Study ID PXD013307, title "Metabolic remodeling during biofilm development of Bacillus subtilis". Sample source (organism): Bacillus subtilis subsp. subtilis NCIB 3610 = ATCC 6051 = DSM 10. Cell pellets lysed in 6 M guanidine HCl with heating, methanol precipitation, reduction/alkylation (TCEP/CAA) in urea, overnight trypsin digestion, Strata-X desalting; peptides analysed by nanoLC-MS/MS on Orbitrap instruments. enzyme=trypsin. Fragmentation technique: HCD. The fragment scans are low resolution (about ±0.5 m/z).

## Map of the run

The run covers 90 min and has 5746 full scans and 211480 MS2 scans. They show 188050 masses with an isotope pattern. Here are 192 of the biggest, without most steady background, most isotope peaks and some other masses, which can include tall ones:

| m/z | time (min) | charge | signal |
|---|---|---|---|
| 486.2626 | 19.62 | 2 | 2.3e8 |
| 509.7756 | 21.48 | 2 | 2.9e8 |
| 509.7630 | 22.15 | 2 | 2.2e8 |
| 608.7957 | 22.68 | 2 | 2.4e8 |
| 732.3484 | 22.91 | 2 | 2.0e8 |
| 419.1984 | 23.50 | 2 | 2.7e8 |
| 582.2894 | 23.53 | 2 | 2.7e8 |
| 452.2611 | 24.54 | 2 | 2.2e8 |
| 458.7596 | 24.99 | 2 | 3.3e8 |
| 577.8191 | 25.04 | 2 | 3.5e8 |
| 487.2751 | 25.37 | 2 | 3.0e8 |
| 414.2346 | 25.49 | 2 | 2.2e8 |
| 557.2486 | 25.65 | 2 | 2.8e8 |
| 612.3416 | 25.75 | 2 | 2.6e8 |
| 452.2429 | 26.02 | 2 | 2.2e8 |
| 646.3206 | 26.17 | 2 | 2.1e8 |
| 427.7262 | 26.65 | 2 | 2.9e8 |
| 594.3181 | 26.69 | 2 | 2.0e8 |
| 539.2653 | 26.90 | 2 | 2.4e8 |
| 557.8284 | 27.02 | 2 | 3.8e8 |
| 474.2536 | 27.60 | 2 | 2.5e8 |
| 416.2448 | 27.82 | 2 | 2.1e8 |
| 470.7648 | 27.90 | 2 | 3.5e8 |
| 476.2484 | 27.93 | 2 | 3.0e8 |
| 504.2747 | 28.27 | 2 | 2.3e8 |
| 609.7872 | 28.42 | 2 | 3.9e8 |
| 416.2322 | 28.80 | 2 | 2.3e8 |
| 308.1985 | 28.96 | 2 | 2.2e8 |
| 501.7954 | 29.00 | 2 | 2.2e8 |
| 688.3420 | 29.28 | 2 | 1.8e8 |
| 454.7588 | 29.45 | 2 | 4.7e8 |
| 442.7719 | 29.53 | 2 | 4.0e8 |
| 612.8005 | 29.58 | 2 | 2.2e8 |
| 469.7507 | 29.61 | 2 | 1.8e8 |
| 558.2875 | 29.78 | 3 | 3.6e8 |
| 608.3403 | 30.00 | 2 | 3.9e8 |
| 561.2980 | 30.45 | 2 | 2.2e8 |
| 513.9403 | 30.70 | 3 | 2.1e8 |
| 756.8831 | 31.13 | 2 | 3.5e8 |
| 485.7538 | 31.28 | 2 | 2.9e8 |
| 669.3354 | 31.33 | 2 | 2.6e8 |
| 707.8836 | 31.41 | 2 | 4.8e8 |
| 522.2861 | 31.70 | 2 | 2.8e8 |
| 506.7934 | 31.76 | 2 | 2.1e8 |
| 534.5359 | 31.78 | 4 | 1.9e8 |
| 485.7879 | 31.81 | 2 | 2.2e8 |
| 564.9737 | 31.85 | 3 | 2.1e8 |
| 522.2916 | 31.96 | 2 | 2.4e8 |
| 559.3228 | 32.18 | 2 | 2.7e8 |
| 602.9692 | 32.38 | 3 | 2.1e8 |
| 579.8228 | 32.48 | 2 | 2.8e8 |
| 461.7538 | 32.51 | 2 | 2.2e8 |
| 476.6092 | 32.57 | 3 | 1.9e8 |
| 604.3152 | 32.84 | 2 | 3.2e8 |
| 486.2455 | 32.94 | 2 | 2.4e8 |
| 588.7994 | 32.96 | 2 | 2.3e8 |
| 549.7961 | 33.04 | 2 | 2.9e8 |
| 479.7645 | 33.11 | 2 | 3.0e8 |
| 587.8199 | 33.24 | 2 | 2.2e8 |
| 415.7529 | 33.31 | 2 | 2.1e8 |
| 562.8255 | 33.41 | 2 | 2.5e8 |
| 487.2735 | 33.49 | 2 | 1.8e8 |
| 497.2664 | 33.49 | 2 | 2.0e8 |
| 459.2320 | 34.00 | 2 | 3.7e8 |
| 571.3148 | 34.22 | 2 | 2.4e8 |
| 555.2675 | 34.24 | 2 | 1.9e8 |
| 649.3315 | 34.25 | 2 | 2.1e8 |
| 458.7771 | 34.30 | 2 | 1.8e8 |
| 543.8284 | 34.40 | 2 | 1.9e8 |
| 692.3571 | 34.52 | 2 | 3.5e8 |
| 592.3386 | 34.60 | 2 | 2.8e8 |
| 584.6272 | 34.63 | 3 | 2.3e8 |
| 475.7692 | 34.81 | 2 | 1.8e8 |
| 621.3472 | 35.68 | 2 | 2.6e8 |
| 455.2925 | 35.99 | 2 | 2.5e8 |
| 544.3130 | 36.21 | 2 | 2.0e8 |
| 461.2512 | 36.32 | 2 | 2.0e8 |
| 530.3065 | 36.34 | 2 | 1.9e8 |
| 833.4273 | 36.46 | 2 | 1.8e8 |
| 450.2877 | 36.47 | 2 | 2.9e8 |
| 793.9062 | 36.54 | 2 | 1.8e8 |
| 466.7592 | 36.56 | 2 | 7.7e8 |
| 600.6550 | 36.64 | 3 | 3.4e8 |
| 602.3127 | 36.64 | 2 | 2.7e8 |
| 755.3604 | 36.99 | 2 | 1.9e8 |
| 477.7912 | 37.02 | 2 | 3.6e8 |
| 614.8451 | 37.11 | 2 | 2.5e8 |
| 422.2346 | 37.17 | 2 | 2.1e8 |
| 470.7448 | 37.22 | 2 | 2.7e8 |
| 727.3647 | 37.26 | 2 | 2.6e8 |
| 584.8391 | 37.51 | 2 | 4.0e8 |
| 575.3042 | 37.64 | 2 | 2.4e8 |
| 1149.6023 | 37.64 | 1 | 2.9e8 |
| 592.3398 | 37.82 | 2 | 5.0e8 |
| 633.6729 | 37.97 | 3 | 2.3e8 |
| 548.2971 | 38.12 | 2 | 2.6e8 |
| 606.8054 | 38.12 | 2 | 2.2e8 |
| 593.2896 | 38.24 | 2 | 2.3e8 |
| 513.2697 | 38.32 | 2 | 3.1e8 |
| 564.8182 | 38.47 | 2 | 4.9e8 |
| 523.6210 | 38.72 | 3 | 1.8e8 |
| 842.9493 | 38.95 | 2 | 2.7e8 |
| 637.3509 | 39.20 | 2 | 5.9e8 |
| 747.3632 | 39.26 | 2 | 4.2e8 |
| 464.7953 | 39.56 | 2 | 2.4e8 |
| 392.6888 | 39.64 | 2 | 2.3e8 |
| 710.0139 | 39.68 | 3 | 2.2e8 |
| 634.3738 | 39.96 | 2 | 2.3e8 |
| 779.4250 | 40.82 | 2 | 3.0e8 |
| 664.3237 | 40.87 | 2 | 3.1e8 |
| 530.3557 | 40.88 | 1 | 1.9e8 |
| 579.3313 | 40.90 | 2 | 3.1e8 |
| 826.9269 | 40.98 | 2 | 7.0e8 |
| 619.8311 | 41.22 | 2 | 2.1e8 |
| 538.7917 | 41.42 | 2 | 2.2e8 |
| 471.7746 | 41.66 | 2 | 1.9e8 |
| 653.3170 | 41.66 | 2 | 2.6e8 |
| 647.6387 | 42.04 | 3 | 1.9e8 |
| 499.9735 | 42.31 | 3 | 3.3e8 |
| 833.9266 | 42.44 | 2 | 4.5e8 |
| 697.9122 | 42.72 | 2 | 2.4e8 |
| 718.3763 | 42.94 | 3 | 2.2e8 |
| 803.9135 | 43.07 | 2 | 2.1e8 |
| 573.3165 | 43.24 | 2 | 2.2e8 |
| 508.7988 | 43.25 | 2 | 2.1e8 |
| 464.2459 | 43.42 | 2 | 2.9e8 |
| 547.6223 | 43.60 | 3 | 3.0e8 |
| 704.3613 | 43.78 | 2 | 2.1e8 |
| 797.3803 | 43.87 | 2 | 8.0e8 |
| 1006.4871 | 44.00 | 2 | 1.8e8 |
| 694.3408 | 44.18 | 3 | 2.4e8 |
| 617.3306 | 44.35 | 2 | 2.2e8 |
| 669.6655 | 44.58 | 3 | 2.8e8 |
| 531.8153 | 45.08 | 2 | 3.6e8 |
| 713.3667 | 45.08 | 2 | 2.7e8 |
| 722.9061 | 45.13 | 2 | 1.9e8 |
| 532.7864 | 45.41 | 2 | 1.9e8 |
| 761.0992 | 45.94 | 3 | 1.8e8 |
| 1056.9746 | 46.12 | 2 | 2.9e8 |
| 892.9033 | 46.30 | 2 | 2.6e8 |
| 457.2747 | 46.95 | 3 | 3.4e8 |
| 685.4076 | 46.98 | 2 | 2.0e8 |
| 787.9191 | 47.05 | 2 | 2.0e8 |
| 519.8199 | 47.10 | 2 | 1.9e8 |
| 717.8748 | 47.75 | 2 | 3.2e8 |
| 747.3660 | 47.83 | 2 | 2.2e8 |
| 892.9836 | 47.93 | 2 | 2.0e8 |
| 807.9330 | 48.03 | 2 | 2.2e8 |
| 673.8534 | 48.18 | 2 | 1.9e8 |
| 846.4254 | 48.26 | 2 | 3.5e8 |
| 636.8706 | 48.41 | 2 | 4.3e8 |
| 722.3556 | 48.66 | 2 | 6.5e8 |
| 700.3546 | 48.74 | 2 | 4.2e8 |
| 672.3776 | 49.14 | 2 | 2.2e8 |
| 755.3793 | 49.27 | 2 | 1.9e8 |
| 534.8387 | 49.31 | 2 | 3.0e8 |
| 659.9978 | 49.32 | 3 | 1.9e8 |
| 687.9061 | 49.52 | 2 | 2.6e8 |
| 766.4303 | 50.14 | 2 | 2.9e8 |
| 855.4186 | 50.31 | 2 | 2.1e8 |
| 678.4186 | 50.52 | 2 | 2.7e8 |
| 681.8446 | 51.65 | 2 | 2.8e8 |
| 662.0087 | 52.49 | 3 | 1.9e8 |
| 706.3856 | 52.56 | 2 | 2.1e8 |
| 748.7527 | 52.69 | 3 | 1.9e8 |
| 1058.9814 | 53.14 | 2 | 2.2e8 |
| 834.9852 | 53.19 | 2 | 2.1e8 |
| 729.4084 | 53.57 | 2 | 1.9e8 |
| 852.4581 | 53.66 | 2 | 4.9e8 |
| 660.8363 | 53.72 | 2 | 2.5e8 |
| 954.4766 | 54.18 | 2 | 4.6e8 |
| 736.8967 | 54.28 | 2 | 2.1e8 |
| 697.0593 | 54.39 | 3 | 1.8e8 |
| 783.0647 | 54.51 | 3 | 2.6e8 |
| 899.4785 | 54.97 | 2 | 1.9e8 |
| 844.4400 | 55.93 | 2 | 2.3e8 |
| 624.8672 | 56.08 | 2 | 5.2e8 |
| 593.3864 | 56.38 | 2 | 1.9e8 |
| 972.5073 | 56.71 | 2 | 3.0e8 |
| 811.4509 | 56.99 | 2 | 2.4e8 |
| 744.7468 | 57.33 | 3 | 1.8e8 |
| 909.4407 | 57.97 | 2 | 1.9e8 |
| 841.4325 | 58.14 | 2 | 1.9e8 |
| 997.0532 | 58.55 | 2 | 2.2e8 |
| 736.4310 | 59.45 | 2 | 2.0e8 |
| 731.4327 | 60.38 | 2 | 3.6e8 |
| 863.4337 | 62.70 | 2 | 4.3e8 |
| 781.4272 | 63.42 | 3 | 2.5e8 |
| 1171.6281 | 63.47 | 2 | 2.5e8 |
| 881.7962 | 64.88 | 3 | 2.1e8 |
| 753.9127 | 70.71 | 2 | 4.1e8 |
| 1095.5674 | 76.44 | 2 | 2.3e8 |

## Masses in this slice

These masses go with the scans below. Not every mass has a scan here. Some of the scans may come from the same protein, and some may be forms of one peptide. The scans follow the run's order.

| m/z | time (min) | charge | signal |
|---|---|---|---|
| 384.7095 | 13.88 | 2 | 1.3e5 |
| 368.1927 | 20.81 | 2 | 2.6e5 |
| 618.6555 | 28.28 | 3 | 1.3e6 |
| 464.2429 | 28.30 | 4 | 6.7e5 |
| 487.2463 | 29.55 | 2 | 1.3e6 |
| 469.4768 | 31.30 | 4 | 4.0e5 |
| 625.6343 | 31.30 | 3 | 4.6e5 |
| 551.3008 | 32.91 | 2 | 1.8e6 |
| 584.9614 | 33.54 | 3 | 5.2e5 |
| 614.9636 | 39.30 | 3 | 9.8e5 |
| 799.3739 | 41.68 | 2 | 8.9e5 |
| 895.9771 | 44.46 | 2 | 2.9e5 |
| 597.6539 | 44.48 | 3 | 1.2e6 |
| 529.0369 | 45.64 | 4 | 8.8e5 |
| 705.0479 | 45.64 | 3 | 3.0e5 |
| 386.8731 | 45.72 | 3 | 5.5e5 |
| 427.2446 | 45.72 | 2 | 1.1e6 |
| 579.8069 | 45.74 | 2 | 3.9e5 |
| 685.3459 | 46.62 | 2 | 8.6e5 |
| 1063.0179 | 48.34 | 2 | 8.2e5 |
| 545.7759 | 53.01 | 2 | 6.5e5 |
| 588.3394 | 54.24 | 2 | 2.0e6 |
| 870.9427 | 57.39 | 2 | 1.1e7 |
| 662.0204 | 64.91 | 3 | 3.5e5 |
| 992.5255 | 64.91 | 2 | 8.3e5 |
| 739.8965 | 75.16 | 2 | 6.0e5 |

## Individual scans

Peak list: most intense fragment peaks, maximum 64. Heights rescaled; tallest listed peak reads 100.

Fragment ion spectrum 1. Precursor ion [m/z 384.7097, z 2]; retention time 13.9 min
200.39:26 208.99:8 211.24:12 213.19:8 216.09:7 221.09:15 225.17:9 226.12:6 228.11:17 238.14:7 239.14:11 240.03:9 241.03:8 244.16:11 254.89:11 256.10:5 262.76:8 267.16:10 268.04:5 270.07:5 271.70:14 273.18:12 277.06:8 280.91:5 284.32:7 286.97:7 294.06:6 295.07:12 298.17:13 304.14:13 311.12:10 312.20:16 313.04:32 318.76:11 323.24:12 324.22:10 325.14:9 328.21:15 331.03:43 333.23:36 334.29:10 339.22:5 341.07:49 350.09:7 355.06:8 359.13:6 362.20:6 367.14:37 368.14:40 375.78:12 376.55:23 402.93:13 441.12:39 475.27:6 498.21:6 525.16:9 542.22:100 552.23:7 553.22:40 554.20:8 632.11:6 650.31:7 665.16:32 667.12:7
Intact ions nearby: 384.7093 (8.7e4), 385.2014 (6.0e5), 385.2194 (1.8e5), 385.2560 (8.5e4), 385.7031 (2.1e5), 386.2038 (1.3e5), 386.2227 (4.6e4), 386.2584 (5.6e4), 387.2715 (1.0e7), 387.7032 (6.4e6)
Suggested sequence: not identified

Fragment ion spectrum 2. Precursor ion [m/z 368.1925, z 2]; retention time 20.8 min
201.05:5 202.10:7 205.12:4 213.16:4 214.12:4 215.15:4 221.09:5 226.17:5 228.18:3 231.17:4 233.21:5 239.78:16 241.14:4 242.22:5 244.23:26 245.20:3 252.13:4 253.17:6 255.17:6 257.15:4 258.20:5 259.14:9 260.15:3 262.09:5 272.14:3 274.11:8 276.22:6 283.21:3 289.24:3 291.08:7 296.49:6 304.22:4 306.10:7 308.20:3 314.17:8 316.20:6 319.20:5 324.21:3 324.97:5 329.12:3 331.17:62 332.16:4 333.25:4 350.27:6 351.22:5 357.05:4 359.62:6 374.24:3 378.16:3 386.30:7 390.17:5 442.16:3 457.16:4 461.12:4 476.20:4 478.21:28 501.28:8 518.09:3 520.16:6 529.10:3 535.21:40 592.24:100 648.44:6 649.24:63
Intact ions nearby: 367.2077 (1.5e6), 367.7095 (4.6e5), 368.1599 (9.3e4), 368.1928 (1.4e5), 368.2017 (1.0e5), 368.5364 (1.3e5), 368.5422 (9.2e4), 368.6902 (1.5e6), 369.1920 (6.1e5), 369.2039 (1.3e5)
Suggested sequence: no reliable match

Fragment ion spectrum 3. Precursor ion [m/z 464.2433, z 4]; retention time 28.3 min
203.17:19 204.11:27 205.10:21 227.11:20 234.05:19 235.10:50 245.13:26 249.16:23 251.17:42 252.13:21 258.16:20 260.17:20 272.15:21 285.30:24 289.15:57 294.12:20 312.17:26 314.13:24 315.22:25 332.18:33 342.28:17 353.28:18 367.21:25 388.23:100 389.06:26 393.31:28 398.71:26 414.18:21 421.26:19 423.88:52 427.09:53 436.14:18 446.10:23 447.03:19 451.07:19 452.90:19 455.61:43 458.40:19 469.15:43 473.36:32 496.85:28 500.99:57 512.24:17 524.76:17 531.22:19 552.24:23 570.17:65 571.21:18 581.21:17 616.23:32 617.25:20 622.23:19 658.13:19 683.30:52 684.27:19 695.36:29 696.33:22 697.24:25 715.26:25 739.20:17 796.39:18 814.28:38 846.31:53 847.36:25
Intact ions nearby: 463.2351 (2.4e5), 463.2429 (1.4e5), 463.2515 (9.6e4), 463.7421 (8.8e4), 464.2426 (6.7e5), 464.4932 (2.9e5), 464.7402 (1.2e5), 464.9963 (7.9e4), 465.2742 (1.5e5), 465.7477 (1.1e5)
Suggested sequence: GLIHNSESAVYLTHQGK, high, 99%
Peak assignments:
* 204.11 = y2
* 235.10 = y4 2+
* 314.13 = y3-H2O
* 332.18 = y3
* 342.28 = y6 2+
* 421.26 = b4
* 423.88 = y7 2+
* 455.61 = b9 2+
* 469.15 = y4
* 473.36 = y8 2+
* 552.24 = y10 2+ or y5-H2O
* 570.17 = y5
* 571.21 = y5 M+1
* 622.23 = b6
* 683.30 = y6
* 684.27 = y6 M+1
* 846.31 = y7
* 847.36 = y7 M+1

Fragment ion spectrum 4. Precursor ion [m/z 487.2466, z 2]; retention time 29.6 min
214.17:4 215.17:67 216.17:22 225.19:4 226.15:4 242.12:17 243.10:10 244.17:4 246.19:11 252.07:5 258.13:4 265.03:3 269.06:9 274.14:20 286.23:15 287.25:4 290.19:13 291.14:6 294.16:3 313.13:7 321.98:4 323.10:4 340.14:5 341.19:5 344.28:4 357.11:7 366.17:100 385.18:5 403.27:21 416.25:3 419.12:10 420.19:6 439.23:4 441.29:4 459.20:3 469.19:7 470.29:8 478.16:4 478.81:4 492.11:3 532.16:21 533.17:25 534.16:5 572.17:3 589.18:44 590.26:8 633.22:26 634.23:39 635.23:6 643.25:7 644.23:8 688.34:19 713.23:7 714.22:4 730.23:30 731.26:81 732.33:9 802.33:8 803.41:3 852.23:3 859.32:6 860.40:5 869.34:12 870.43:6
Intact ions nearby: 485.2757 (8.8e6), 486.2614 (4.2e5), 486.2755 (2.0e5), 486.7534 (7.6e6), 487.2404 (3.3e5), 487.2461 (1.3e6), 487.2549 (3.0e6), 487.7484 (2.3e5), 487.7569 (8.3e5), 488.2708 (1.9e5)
Suggested sequence: NGNVWEVR, high, 99%
Peak assignments:
* 258.13 = a3
* 269.06 = b3-NH3
* 274.14 = y2
* 286.23 = b3
* 403.27 = y3
* 589.18 = y4
* 590.26 = y4 M+1
* 688.34 = y5
* 802.33 = y6
* 803.41 = y6 M+1
* 859.32 = y7

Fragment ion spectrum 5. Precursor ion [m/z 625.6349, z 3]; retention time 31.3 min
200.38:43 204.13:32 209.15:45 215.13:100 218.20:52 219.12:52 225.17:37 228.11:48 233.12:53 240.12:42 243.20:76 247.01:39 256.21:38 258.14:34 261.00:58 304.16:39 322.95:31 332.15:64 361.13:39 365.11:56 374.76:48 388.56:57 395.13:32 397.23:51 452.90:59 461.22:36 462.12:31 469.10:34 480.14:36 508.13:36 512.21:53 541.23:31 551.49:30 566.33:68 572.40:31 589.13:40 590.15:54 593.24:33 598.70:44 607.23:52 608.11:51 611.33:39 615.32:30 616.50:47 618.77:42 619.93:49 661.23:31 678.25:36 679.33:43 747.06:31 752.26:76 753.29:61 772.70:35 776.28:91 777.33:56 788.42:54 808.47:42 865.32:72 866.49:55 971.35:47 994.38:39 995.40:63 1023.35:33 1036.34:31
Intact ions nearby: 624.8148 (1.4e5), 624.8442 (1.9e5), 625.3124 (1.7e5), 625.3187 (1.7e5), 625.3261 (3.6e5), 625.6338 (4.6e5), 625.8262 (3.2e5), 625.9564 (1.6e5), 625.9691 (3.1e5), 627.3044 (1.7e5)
Suggested sequence: MEAHGIHQYEISNFAK, high, 99%
Peak assignments:
* 218.20 = y2
* 233.12 = a2
* 261.00 = b2
* 304.16 = a3
* 332.15 = b3
* 365.11 = y3
* 452.90 = b8 2+
* 469.10 = b4
* 566.33 = y5
* 598.70 = b10 2+
* 618.77 = y10 2+
* 619.93 = precursor-H2O 3+
* 679.33 = y6
* 772.70 = y13 2+
* 776.28 = b7
* 777.33 = b7 M+1
* 808.47 = y7
* 971.35 = y8

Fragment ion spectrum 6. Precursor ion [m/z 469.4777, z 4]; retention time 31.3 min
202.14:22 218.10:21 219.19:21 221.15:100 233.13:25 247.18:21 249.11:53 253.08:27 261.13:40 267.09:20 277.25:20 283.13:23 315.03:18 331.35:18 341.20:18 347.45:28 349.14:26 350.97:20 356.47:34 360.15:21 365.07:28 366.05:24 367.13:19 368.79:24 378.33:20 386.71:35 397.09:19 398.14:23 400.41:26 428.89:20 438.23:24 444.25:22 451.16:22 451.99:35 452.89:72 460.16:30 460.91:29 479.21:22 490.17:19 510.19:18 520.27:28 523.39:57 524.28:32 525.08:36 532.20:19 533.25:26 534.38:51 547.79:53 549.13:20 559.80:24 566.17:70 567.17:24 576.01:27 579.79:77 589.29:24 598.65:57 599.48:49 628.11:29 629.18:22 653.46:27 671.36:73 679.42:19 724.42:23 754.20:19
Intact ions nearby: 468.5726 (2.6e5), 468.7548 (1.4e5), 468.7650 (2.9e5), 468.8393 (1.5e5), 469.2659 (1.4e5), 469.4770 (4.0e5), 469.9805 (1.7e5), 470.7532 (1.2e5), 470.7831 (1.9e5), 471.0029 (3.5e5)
The same neutral mass as scan 5, at another charge and at about the same time. Recurring here: scan 5's b2, b8 2+, b10 2+, y2, y3, y5 and y6.
Suggested sequence: MEAHGIHQYEISNFAK, high, 99%
Peak assignments:
* 218.10 = y2
* 261.13 = b2
* 365.07 = y3
* 452.89 = b8 2+
* 479.21 = y4
* 534.38 = b9 2+
* 566.17 = y5
* 567.17 = y5 M+1
* 598.65 = b10 2+
* 679.42 = y6

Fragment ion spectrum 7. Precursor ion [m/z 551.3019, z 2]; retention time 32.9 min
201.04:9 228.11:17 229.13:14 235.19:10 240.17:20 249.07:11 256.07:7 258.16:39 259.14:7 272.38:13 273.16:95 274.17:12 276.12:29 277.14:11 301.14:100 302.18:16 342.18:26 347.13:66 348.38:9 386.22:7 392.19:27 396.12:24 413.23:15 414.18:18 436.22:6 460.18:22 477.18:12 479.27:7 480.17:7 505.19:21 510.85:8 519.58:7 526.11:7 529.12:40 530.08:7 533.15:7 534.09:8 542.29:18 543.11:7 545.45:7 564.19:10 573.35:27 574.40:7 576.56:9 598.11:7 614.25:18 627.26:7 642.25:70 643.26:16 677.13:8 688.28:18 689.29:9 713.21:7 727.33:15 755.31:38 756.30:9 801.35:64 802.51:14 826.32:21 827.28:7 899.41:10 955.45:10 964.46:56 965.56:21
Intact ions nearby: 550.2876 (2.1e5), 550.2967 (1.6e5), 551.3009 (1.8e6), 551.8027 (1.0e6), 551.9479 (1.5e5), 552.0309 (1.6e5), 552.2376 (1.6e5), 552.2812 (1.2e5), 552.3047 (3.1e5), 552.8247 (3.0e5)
Suggested sequence: HYIDLIAEK, high, 99%
Peak assignments:
* 273.16 = a2
* 276.12 = y2
* 301.14 = b2
* 347.13 = y3
* 386.22 = a3
* 396.12 = b3-H2O
* 414.18 = b3
* 460.18 = y4
* 529.12 = b4
* 530.08 = b4 M+1
* 542.29 = precursor-H2O 2+
* 573.35 = y5
* 574.40 = y5 M+1
* 614.25 = a5
* 642.25 = b5
* 643.26 = b5 M+1
* 688.28 = y6
* 689.29 = y6 M+1
* 727.33 = a6
* 755.31 = b6
* 756.30 = b6 M+1
* 801.35 = y7
* 802.51 = y7 M+1
* 826.32 = b7
* 827.28 = b7 M+1
* 955.45 = b8
* 964.46 = y8
* 965.56 = y8 M+1

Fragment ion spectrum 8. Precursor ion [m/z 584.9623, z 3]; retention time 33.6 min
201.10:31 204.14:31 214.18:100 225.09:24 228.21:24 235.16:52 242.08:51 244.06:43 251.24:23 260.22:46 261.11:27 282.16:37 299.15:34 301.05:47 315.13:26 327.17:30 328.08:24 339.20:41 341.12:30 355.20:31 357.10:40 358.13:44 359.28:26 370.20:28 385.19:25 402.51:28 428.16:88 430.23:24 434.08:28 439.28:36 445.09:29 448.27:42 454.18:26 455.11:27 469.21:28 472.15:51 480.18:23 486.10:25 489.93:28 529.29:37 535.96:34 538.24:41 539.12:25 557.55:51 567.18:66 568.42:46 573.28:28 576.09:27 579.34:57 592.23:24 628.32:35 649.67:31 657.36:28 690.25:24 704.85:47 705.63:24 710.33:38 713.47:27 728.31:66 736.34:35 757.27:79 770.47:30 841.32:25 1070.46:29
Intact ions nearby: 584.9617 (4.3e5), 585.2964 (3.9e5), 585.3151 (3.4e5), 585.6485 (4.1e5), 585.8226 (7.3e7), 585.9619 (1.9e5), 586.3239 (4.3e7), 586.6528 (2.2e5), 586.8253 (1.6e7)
Suggested sequence: VNIQDLSC[Carbamidomethyl]LHQSPNK, high, 99%
Peak assignments:
* 214.18 = b2
* 299.15 = a3
* 327.17 = b3
* 341.12 = y3-NH3
* 358.13 = y3
* 445.09 = y4
* 455.11 = b4
* 535.96 = y9 2+
* 573.28 = y5
* 592.23 = y10 2+
* 649.67 = y11 2+
* 710.33 = y6
* 770.47 = b7 or y13 2+
* 1070.46 = y9

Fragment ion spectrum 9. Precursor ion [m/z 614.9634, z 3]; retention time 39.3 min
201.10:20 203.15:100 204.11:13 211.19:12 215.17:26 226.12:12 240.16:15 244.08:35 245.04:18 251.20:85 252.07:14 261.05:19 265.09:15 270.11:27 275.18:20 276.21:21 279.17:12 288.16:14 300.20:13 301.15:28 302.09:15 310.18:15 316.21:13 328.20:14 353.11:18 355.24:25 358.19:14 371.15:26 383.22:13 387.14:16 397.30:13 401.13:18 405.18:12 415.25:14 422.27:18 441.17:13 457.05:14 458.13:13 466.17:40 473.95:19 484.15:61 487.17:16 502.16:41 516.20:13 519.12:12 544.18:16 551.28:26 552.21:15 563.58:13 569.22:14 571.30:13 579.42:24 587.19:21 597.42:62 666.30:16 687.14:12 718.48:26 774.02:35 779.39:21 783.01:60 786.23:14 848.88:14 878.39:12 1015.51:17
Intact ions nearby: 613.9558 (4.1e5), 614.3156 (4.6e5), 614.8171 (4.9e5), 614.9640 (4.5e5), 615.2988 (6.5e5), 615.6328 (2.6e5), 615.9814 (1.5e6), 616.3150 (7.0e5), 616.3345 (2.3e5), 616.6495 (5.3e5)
Suggested sequence: no confident match

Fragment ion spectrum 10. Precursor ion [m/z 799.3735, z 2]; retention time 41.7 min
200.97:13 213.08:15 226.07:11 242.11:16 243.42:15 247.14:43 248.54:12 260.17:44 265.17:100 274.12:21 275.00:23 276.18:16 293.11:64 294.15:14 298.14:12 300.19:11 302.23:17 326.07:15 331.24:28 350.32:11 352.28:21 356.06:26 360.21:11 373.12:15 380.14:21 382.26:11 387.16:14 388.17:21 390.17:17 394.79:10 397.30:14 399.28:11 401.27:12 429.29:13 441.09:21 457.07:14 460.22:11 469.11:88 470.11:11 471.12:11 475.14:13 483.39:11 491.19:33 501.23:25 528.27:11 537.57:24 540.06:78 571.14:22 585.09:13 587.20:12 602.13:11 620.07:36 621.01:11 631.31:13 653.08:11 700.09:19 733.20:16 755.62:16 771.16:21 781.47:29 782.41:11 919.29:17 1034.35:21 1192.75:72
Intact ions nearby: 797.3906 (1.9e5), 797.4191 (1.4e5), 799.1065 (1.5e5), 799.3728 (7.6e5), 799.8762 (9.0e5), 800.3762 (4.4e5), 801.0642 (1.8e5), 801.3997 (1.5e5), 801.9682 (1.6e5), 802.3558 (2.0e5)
Suggested sequence: EYISADWIETNEK, high, 99%
Peak assignments:
* 265.17 = a2
* 275.00 = b2-H2O
* 293.11 = b2
* 373.12 = y3-NH3
* 388.17 = b3-H2O
* 390.17 = y3
* 460.22 = y7 2+
* 475.14 = b4-H2O
* 491.19 = y4
* 620.07 = y5
* 621.01 = y5 M+1
* 733.20 = y6
* 919.29 = y7
* 1034.35 = y8
* 1192.75 = y10

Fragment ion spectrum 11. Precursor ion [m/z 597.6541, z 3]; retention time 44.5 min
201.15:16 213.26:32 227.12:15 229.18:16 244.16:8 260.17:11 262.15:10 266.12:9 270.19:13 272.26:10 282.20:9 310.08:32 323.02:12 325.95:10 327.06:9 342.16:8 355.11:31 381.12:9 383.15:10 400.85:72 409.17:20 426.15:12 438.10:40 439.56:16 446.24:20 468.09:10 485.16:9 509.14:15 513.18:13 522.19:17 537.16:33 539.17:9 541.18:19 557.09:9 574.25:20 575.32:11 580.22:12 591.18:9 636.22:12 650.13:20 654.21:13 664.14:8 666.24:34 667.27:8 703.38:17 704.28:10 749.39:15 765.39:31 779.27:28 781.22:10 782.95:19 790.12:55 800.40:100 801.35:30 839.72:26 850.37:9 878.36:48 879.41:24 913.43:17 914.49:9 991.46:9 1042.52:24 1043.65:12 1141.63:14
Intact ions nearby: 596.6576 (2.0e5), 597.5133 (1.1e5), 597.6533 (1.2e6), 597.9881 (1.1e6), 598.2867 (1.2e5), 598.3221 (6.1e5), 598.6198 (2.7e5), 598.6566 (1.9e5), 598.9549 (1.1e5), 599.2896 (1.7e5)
Suggested sequence: IVDGHQVELPEQWLK, high, 99%
Peak assignments:
* 213.26 = b2
* 260.17 = y2
* 310.08 = b3-H2O
* 400.85 = y6 2+
* 446.24 = y3
* 522.19 = b5
* 574.25 = y4
* 703.38 = y5
* 704.28 = y5 M+1
* 749.39 = b7
* 790.12 = y13 2+
* 800.40 = y6
* 801.35 = y6 M+1
* 839.72 = y14 2+
* 878.36 = b8
* 879.41 = b8 M+1
* 913.43 = y7
* 914.49 = y7 M+1
* 991.46 = b9
* 1042.52 = y8
* 1043.65 = y8 M+1
* 1141.63 = y9

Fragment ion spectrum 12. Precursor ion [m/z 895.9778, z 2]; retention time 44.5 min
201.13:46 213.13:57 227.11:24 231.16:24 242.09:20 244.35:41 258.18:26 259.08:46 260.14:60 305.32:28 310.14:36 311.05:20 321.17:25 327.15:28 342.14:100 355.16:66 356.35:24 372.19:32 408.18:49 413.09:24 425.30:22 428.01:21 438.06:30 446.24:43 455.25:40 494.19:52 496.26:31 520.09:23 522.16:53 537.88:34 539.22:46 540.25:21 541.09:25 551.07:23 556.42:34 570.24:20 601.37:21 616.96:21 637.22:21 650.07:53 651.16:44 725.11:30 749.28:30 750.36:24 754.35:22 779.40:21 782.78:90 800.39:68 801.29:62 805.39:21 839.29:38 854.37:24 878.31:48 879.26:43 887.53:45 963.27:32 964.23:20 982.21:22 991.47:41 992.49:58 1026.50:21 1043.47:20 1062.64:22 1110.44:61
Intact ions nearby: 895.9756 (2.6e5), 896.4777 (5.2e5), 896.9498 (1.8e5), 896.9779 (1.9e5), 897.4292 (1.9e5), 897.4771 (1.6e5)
The same neutral mass as scan 11, at another charge and at about the same time. Shared peaks include that scan's b2, b5, b7, b8, b9, y2, y3 and y6.
Suggested sequence: IVDGHQVELPEQWLK, high, 99%
Peak assignments:
* 213.13 = b2
* 242.09 = y2-H2O
* 260.14 = y2
* 310.14 = b3-H2O
* 446.24 = y3
* 494.19 = a5
* 496.26 = b9 2+
* 522.16 = b5
* 749.28 = b7
* 800.39 = y6
* 878.31 = b8
* 991.47 = b9

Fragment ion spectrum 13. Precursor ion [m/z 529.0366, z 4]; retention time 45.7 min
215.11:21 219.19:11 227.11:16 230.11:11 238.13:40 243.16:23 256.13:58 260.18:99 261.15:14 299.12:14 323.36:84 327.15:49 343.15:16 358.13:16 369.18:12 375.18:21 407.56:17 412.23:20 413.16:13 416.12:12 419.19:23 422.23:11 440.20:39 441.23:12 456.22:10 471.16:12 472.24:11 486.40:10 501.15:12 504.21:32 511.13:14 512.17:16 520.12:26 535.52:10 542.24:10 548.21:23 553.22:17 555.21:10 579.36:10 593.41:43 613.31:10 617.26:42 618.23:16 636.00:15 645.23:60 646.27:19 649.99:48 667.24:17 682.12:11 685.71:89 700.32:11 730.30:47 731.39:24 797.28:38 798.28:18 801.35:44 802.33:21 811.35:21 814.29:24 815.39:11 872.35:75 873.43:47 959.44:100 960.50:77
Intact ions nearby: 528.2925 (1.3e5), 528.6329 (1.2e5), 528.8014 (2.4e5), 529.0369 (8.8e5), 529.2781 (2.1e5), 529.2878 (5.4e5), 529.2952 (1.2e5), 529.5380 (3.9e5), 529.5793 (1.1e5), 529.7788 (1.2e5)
Suggested sequence: VSIHINDTHPALAVPELMR, fairly high, 90%
Peak assignments:
* 219.19 = b4 2+
* 323.36 = y5 2+
* 419.19 = y3
* 548.21 = y4
* 593.41 = b11 2+
* 617.26 = y11 2+
* 645.23 = y5
* 649.99 = b12 2+
* 685.71 = b13 2+

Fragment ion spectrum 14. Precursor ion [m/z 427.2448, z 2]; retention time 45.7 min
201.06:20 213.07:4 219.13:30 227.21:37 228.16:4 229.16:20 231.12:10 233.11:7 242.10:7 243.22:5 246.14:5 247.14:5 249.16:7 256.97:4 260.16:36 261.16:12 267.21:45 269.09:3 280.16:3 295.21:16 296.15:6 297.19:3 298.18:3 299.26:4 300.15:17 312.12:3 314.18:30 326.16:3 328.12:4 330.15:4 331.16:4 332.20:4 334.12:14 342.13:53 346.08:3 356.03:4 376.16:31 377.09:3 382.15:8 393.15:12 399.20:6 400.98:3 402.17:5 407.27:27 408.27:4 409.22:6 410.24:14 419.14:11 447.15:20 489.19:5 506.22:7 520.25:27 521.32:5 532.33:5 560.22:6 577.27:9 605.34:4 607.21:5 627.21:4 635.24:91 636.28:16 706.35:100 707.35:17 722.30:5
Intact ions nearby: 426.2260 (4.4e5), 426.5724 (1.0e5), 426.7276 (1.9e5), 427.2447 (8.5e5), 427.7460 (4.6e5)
Suggested sequence: FADLFLK, high, 99%
Peak assignments:
* 201.06 = b2-H2O
* 219.13 = b2
* 260.16 = y2
* 334.12 = b3
* 407.27 = y3
* 408.27 = y3 M+1
* 447.15 = b4
* 520.25 = y4
* 521.32 = y4 M+1
* 635.24 = y5
* 636.28 = y5 M+1
* 706.35 = y6
* 707.35 = b6

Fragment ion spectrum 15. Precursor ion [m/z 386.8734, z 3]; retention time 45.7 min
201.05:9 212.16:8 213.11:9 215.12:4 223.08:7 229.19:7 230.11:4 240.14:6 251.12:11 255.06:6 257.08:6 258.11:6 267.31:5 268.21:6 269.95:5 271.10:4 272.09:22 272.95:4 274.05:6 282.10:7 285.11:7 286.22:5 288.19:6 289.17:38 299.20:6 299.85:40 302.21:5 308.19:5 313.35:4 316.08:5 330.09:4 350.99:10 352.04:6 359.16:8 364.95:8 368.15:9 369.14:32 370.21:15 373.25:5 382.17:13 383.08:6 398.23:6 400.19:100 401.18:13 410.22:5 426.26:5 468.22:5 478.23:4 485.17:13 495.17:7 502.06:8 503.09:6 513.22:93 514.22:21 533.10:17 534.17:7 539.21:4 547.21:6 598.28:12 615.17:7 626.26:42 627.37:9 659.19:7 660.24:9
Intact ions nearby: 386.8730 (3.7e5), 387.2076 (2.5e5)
Suggested sequence: DFHLLFPNR, fairly high, 85% / another sequence or form, very low, 15%
Peak assignments:
* 201.05 = b3 2+
* 272.09 = y2-NH3
* 289.17 = y2
* 299.85 = y7 3+
* 368.15 = y3-H2O
* 369.14 = y3-NH3
* 382.17 = b3-H2O
* 400.19 = b3
* 401.18 = b3 M+1
* 513.22 = b4
* 514.22 = b4 M+1
* 626.26 = b5
* 627.37 = b5 M+1

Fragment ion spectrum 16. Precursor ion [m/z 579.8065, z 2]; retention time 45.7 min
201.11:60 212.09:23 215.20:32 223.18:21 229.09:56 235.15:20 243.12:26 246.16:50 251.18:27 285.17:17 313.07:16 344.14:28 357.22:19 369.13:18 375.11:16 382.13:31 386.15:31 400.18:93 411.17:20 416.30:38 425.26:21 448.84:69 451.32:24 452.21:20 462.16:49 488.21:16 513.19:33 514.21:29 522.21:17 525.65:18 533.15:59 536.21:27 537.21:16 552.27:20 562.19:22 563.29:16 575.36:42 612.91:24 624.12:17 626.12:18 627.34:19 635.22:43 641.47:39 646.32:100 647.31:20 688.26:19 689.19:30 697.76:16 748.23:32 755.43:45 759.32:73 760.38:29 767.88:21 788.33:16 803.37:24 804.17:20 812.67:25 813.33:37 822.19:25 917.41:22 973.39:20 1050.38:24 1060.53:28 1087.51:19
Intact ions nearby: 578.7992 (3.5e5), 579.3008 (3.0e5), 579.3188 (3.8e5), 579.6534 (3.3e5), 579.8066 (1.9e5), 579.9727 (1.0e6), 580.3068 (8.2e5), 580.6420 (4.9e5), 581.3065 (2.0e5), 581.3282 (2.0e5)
Suggested sequence: DFHLLFPNR, high, 99%
Peak assignments:
* 235.15 = a2
* 369.13 = y3-NH3
* 382.13 = b3-H2O
* 386.15 = y3
* 400.18 = b3
* 448.84 = y7 2+
* 513.19 = b4
* 522.21 = y8 2+
* 533.15 = y4
* 646.32 = y5
* 647.31 = y5 M+1
* 759.32 = y6
* 760.38 = y6 M+1

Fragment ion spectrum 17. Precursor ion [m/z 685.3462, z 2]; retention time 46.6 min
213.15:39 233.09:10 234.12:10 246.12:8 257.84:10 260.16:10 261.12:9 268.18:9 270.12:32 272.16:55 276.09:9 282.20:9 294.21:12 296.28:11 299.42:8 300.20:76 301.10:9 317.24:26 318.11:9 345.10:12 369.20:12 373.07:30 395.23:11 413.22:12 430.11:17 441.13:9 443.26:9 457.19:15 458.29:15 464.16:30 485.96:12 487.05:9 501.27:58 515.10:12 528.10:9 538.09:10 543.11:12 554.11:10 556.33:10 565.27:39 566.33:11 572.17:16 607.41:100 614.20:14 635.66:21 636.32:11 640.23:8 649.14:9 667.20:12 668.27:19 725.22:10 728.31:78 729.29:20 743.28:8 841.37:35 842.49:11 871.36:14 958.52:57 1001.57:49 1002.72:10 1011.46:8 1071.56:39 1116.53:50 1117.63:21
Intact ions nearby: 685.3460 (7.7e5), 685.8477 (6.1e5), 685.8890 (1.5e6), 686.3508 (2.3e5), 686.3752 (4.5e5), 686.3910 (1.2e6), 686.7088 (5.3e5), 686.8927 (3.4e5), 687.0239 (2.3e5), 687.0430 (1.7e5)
Suggested sequence: VGPDC[Carbamidomethyl]IYTFGLK, high, 99%
Peak assignments:
* 260.16 = y2
* 317.24 = y3
* 369.20 = b4
* 464.16 = y4
* 501.27 = y8 2+
* 565.27 = y5
* 566.33 = y5 M+1
* 607.41 = y10 2+
* 728.31 = y6
* 729.29 = y6 M+1
* 841.37 = y7
* 842.49 = y7 M+1
* 1001.57 = y8
* 1002.72 = y8 M+1
* 1116.53 = y9
* 1117.63 = y9 M+1

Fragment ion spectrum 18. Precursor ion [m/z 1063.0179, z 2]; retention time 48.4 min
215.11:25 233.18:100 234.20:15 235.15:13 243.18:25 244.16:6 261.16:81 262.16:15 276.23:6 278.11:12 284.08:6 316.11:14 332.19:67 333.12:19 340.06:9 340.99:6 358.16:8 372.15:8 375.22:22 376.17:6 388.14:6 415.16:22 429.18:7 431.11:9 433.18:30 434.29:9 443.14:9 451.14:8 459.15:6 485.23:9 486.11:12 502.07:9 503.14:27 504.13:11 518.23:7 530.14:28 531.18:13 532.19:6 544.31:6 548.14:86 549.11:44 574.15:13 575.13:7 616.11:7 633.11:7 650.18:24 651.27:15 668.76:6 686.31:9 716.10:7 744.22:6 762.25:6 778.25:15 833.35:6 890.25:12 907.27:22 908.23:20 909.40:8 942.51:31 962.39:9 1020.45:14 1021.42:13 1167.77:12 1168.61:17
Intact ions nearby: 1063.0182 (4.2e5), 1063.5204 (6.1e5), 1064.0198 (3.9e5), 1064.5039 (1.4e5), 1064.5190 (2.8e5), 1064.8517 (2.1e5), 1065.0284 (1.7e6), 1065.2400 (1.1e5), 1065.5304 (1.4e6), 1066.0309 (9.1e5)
Suggested sequence: LEPYATDPAFIEQFQNNK, high, 99%
Peak assignments:
* 215.11 = a2
* 261.16 = y2
* 340.06 = b3
* 358.16 = y3-NH3
* 375.22 = y3
* 376.17 = y3 M+1
* 485.23 = b4-H2O or y4-H2O
* 486.11 = y4-NH3 or b4-NH3
* 503.14 = y4 or b4
* 574.15 = b5
* 633.11 = y5-NH3
* 650.18 = y5
* 668.76 = y11 2+
* 762.25 = a7
* 778.25 = y6
* 890.25 = y7-NH3
* 907.27 = y7
* 1020.45 = y8

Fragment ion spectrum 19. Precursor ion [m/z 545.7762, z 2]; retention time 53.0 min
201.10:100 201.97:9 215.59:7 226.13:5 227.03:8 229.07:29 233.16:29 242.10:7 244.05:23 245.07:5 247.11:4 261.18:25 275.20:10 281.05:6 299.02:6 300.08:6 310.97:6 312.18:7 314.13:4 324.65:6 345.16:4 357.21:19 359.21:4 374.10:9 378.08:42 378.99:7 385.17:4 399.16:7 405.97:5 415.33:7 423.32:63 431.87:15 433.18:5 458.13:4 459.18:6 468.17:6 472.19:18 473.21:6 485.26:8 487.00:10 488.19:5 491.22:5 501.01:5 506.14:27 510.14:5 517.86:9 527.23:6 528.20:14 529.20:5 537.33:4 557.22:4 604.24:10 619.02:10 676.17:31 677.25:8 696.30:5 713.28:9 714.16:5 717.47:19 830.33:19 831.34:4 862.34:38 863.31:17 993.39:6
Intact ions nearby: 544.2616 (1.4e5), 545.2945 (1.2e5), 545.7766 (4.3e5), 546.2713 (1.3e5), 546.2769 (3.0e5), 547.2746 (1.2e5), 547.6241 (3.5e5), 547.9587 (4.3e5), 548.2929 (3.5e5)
Suggested sequence: DIWGIKPMM, high, 99%
Peak assignments:
* 201.10 = a2
* 229.07 = b2
* 281.05 = y2
* 357.21 = b6 2+
* 378.08 = y3
* 378.99 = y3 M+1
* 431.87 = y7 2+
* 472.19 = b4
* 473.21 = b4 M+1
* 506.14 = y4
* 557.22 = a5
* 676.17 = y6
* 677.25 = y6 M+1
* 696.30 = b6-NH3
* 713.28 = b6
* 714.16 = b6 M+1
* 862.34 = y7
* 863.31 = y7 M+1

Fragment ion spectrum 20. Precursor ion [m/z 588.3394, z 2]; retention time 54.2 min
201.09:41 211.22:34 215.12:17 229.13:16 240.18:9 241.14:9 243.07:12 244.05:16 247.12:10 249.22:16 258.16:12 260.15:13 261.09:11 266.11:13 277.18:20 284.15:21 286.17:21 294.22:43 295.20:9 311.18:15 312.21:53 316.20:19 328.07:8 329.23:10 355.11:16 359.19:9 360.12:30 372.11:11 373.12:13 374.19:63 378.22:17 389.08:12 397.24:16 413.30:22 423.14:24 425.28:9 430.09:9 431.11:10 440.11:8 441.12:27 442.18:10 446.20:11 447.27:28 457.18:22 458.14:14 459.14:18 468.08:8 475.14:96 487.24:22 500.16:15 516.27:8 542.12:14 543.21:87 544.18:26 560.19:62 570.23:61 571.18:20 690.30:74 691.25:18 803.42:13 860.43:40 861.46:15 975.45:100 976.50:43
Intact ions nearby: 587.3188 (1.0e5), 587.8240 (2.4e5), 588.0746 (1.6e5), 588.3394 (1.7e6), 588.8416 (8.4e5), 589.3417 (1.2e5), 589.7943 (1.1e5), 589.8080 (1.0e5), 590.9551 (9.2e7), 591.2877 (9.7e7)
Suggested sequence: SLDGLFPSVLK, high, 99%
Peak assignments:
* 201.09 = b2
* 243.07 = y2-NH3
* 260.15 = y2
* 316.20 = b3
* 355.11 = b4-H2O
* 359.19 = y3
* 373.12 = b4
* 446.20 = y4
* 468.08 = b5-H2O
* 543.21 = y5
* 544.18 = y5 M+1
* 690.30 = y6
* 691.25 = y6 M+1
* 803.42 = y7
* 860.43 = y8
* 861.46 = y8 M+1
* 975.45 = y9
* 976.50 = y9 M+1

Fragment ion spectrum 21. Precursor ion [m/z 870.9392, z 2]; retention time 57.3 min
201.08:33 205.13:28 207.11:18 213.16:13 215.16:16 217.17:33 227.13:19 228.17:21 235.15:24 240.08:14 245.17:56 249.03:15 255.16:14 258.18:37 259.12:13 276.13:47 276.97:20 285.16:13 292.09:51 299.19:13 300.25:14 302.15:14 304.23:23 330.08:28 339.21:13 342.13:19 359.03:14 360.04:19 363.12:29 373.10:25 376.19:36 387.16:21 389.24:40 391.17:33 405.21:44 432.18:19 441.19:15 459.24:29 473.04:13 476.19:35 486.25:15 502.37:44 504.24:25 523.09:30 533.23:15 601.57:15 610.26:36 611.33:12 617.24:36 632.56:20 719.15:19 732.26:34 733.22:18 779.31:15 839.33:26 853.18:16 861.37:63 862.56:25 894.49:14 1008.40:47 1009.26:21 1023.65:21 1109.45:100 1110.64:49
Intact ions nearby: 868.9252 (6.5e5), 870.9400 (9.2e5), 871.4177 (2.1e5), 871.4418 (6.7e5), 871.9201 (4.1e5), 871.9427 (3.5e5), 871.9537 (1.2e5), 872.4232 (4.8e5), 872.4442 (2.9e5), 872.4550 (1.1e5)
Suggested sequence: LSFGVQTFEDDLLEK, high, 99%
Peak assignments:
* 201.08 = b2
* 276.13 = y2
* 330.08 = b3-H2O
* 387.16 = b4-H2O
* 389.24 = y3
* 405.21 = b4
* 486.25 = b5-H2O
* 502.37 = y4
* 504.24 = b5
* 617.24 = y5
* 732.26 = y6
* 733.22 = y6 M+1
* 861.37 = y7
* 862.56 = y7 M+1
* 1008.40 = y8
* 1009.26 = y8 M+1
* 1109.45 = y9
* 1110.64 = y9 M+1

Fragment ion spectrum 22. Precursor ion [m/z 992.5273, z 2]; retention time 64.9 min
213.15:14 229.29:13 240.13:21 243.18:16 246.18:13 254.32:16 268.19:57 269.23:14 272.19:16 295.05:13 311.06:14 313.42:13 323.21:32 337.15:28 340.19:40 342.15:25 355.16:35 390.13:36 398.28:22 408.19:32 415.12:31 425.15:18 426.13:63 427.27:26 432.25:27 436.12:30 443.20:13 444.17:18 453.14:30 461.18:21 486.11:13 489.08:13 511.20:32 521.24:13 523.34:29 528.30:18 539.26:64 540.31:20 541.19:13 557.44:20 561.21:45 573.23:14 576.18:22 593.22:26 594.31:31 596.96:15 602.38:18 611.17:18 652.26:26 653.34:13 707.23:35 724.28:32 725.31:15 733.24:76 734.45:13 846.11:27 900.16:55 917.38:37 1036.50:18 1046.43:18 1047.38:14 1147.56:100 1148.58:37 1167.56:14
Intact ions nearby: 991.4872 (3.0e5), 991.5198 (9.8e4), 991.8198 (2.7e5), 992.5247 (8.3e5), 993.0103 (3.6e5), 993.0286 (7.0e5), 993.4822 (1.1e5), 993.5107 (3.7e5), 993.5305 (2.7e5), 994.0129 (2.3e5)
Suggested sequence: ANPGLSAIITEAIGDEWVK, high, 99%
Peak assignments:
* 246.18 = y2
* 340.19 = b4
* 425.15 = a5
* 432.25 = y3
* 436.12 = b5-NH3
* 453.14 = b5
* 561.21 = y4
* 593.22 = b7-H2O
* 611.17 = b7
* 707.23 = b8-NH3
* 724.28 = b8
* 725.31 = b8 M+1
* 733.24 = y6
* 900.16 = y17 2+
* 917.38 = y8
* 1046.43 = y9
* 1047.38 = y9 M+1
* 1147.56 = y10
* 1148.58 = y10 M+1

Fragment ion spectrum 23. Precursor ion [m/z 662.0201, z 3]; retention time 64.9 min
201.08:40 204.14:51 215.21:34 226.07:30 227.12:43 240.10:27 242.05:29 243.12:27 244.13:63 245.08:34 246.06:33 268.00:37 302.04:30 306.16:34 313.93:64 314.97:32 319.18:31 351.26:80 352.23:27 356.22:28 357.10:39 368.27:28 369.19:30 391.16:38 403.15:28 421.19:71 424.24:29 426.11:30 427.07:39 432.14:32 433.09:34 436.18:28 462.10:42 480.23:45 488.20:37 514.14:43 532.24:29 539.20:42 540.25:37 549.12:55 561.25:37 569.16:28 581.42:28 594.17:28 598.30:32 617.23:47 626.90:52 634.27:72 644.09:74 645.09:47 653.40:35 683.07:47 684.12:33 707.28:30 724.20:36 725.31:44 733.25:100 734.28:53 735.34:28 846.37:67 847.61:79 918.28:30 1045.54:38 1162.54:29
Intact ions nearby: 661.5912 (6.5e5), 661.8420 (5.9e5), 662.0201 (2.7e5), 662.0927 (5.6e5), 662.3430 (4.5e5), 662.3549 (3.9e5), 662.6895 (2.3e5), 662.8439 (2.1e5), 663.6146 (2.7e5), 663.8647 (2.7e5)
The same neutral mass as scan 22, at another charge and at about the same time. Shared peaks include scan 22's b8, y3, y4 and y6.
Suggested sequence: ANPGLSAIITEAIGDEWVK, fairly high, 90%
Peak assignments:
* 432.14 = y3
* 436.18 = b5-NH3
* 561.25 = y4
* 594.17 = b7-NH3
* 724.20 = b8
* 733.25 = y6
* 734.28 = y6 M+1
* 846.37 = y7

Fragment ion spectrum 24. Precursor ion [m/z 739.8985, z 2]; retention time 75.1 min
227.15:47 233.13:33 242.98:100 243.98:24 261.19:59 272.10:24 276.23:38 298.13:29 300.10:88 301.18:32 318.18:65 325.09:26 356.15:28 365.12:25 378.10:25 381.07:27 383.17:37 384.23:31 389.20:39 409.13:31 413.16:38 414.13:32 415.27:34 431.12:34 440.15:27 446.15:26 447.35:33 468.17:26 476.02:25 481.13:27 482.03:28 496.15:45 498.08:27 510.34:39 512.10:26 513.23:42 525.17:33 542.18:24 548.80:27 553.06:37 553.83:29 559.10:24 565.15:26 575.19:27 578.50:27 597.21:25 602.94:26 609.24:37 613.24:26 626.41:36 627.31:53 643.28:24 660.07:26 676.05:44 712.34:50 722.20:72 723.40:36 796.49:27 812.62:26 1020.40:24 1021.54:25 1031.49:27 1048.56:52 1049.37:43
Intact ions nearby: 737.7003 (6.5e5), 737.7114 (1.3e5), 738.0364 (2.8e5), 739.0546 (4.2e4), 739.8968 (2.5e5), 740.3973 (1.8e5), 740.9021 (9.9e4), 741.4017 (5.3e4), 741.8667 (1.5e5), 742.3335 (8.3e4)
Suggested sequence: LLGNEVFGAFLGEL, fairly high, 90%
Peak assignments:
* 227.15 = b2
* 261.19 = y2
* 318.18 = y3
* 431.12 = y4
* 626.41 = b6
* 1031.49 = b10-NH3
* 1048.56 = b10
* 1049.37 = b10 M+1

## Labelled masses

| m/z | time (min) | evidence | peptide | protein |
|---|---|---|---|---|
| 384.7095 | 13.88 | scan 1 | unknown | - |
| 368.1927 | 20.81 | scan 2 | unknown | - |
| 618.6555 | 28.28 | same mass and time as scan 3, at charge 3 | GLIHNSESAVYLTHQGK | hemW |
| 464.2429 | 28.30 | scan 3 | GLIHNSESAVYLTHQGK | hemW |
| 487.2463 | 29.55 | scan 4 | NGNVWEVR | glgP |
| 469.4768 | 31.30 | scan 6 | MEAHGIHQYEISNFAK | hemW |
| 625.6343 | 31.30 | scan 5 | MEAHGIHQYEISNFAK | hemW |
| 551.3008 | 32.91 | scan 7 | HYIDLIAEK | hemW |
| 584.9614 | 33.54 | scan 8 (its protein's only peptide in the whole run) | VNIQDLSC[Carbamidomethyl]LHQSPNK | ytoA (rests on one peptide) |
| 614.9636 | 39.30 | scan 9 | unknown | - |
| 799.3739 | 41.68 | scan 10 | EYISADWIETNEK | glgP |
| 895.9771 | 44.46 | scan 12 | IVDGHQVELPEQWLK | glgP |
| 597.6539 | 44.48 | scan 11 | IVDGHQVELPEQWLK | glgP |
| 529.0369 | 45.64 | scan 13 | VSIHINDTHPALAVPELMR | glgP |
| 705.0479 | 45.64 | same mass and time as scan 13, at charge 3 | VSIHINDTHPALAVPELMR | glgP |
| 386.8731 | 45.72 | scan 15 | DFHLLFPNR | glgP |
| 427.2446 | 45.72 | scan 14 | FADLFLK | glgP |
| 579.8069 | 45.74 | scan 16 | DFHLLFPNR | glgP |
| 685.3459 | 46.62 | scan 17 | VGPDC[Carbamidomethyl]IYTFGLK | glgP |
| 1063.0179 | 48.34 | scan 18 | LEPYATDPAFIEQFQNNK | glgP |
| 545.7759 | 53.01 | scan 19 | DIWGIKPMM | glgP |
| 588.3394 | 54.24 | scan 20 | SLDGLFPSVLK | hemW |
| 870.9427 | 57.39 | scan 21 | LSFGVQTFEDDLLEK | hemW |
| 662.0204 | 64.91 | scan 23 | ANPGLSAIITEAIGDEWVK | glgP |
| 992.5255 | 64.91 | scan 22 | ANPGLSAIITEAIGDEWVK | glgP |
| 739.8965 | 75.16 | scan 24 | LLGNEVFGAFLGEL | hemW |

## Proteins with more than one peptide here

- Scans 3, 5, 6, 7, 20, 21 and 24: 6 peptides of Heme chaperone HemW (hemW, P54304). These scans cover residues 116-130, 227-242, 283-291, 333-343 and 349-379 of its 379 residues.
- Scans 4, 10, 11, 12, 13, 14, 15, 16, 17, 18, 19, 22 and 23: 10 peptides of Glycogen phosphorylase (glgP, P39123). These scans cover residues 8-14, 42-54, 151-173, 302-320, 436-444, 461-479, 487-504, 669-680 and 790-798 of its 798 residues.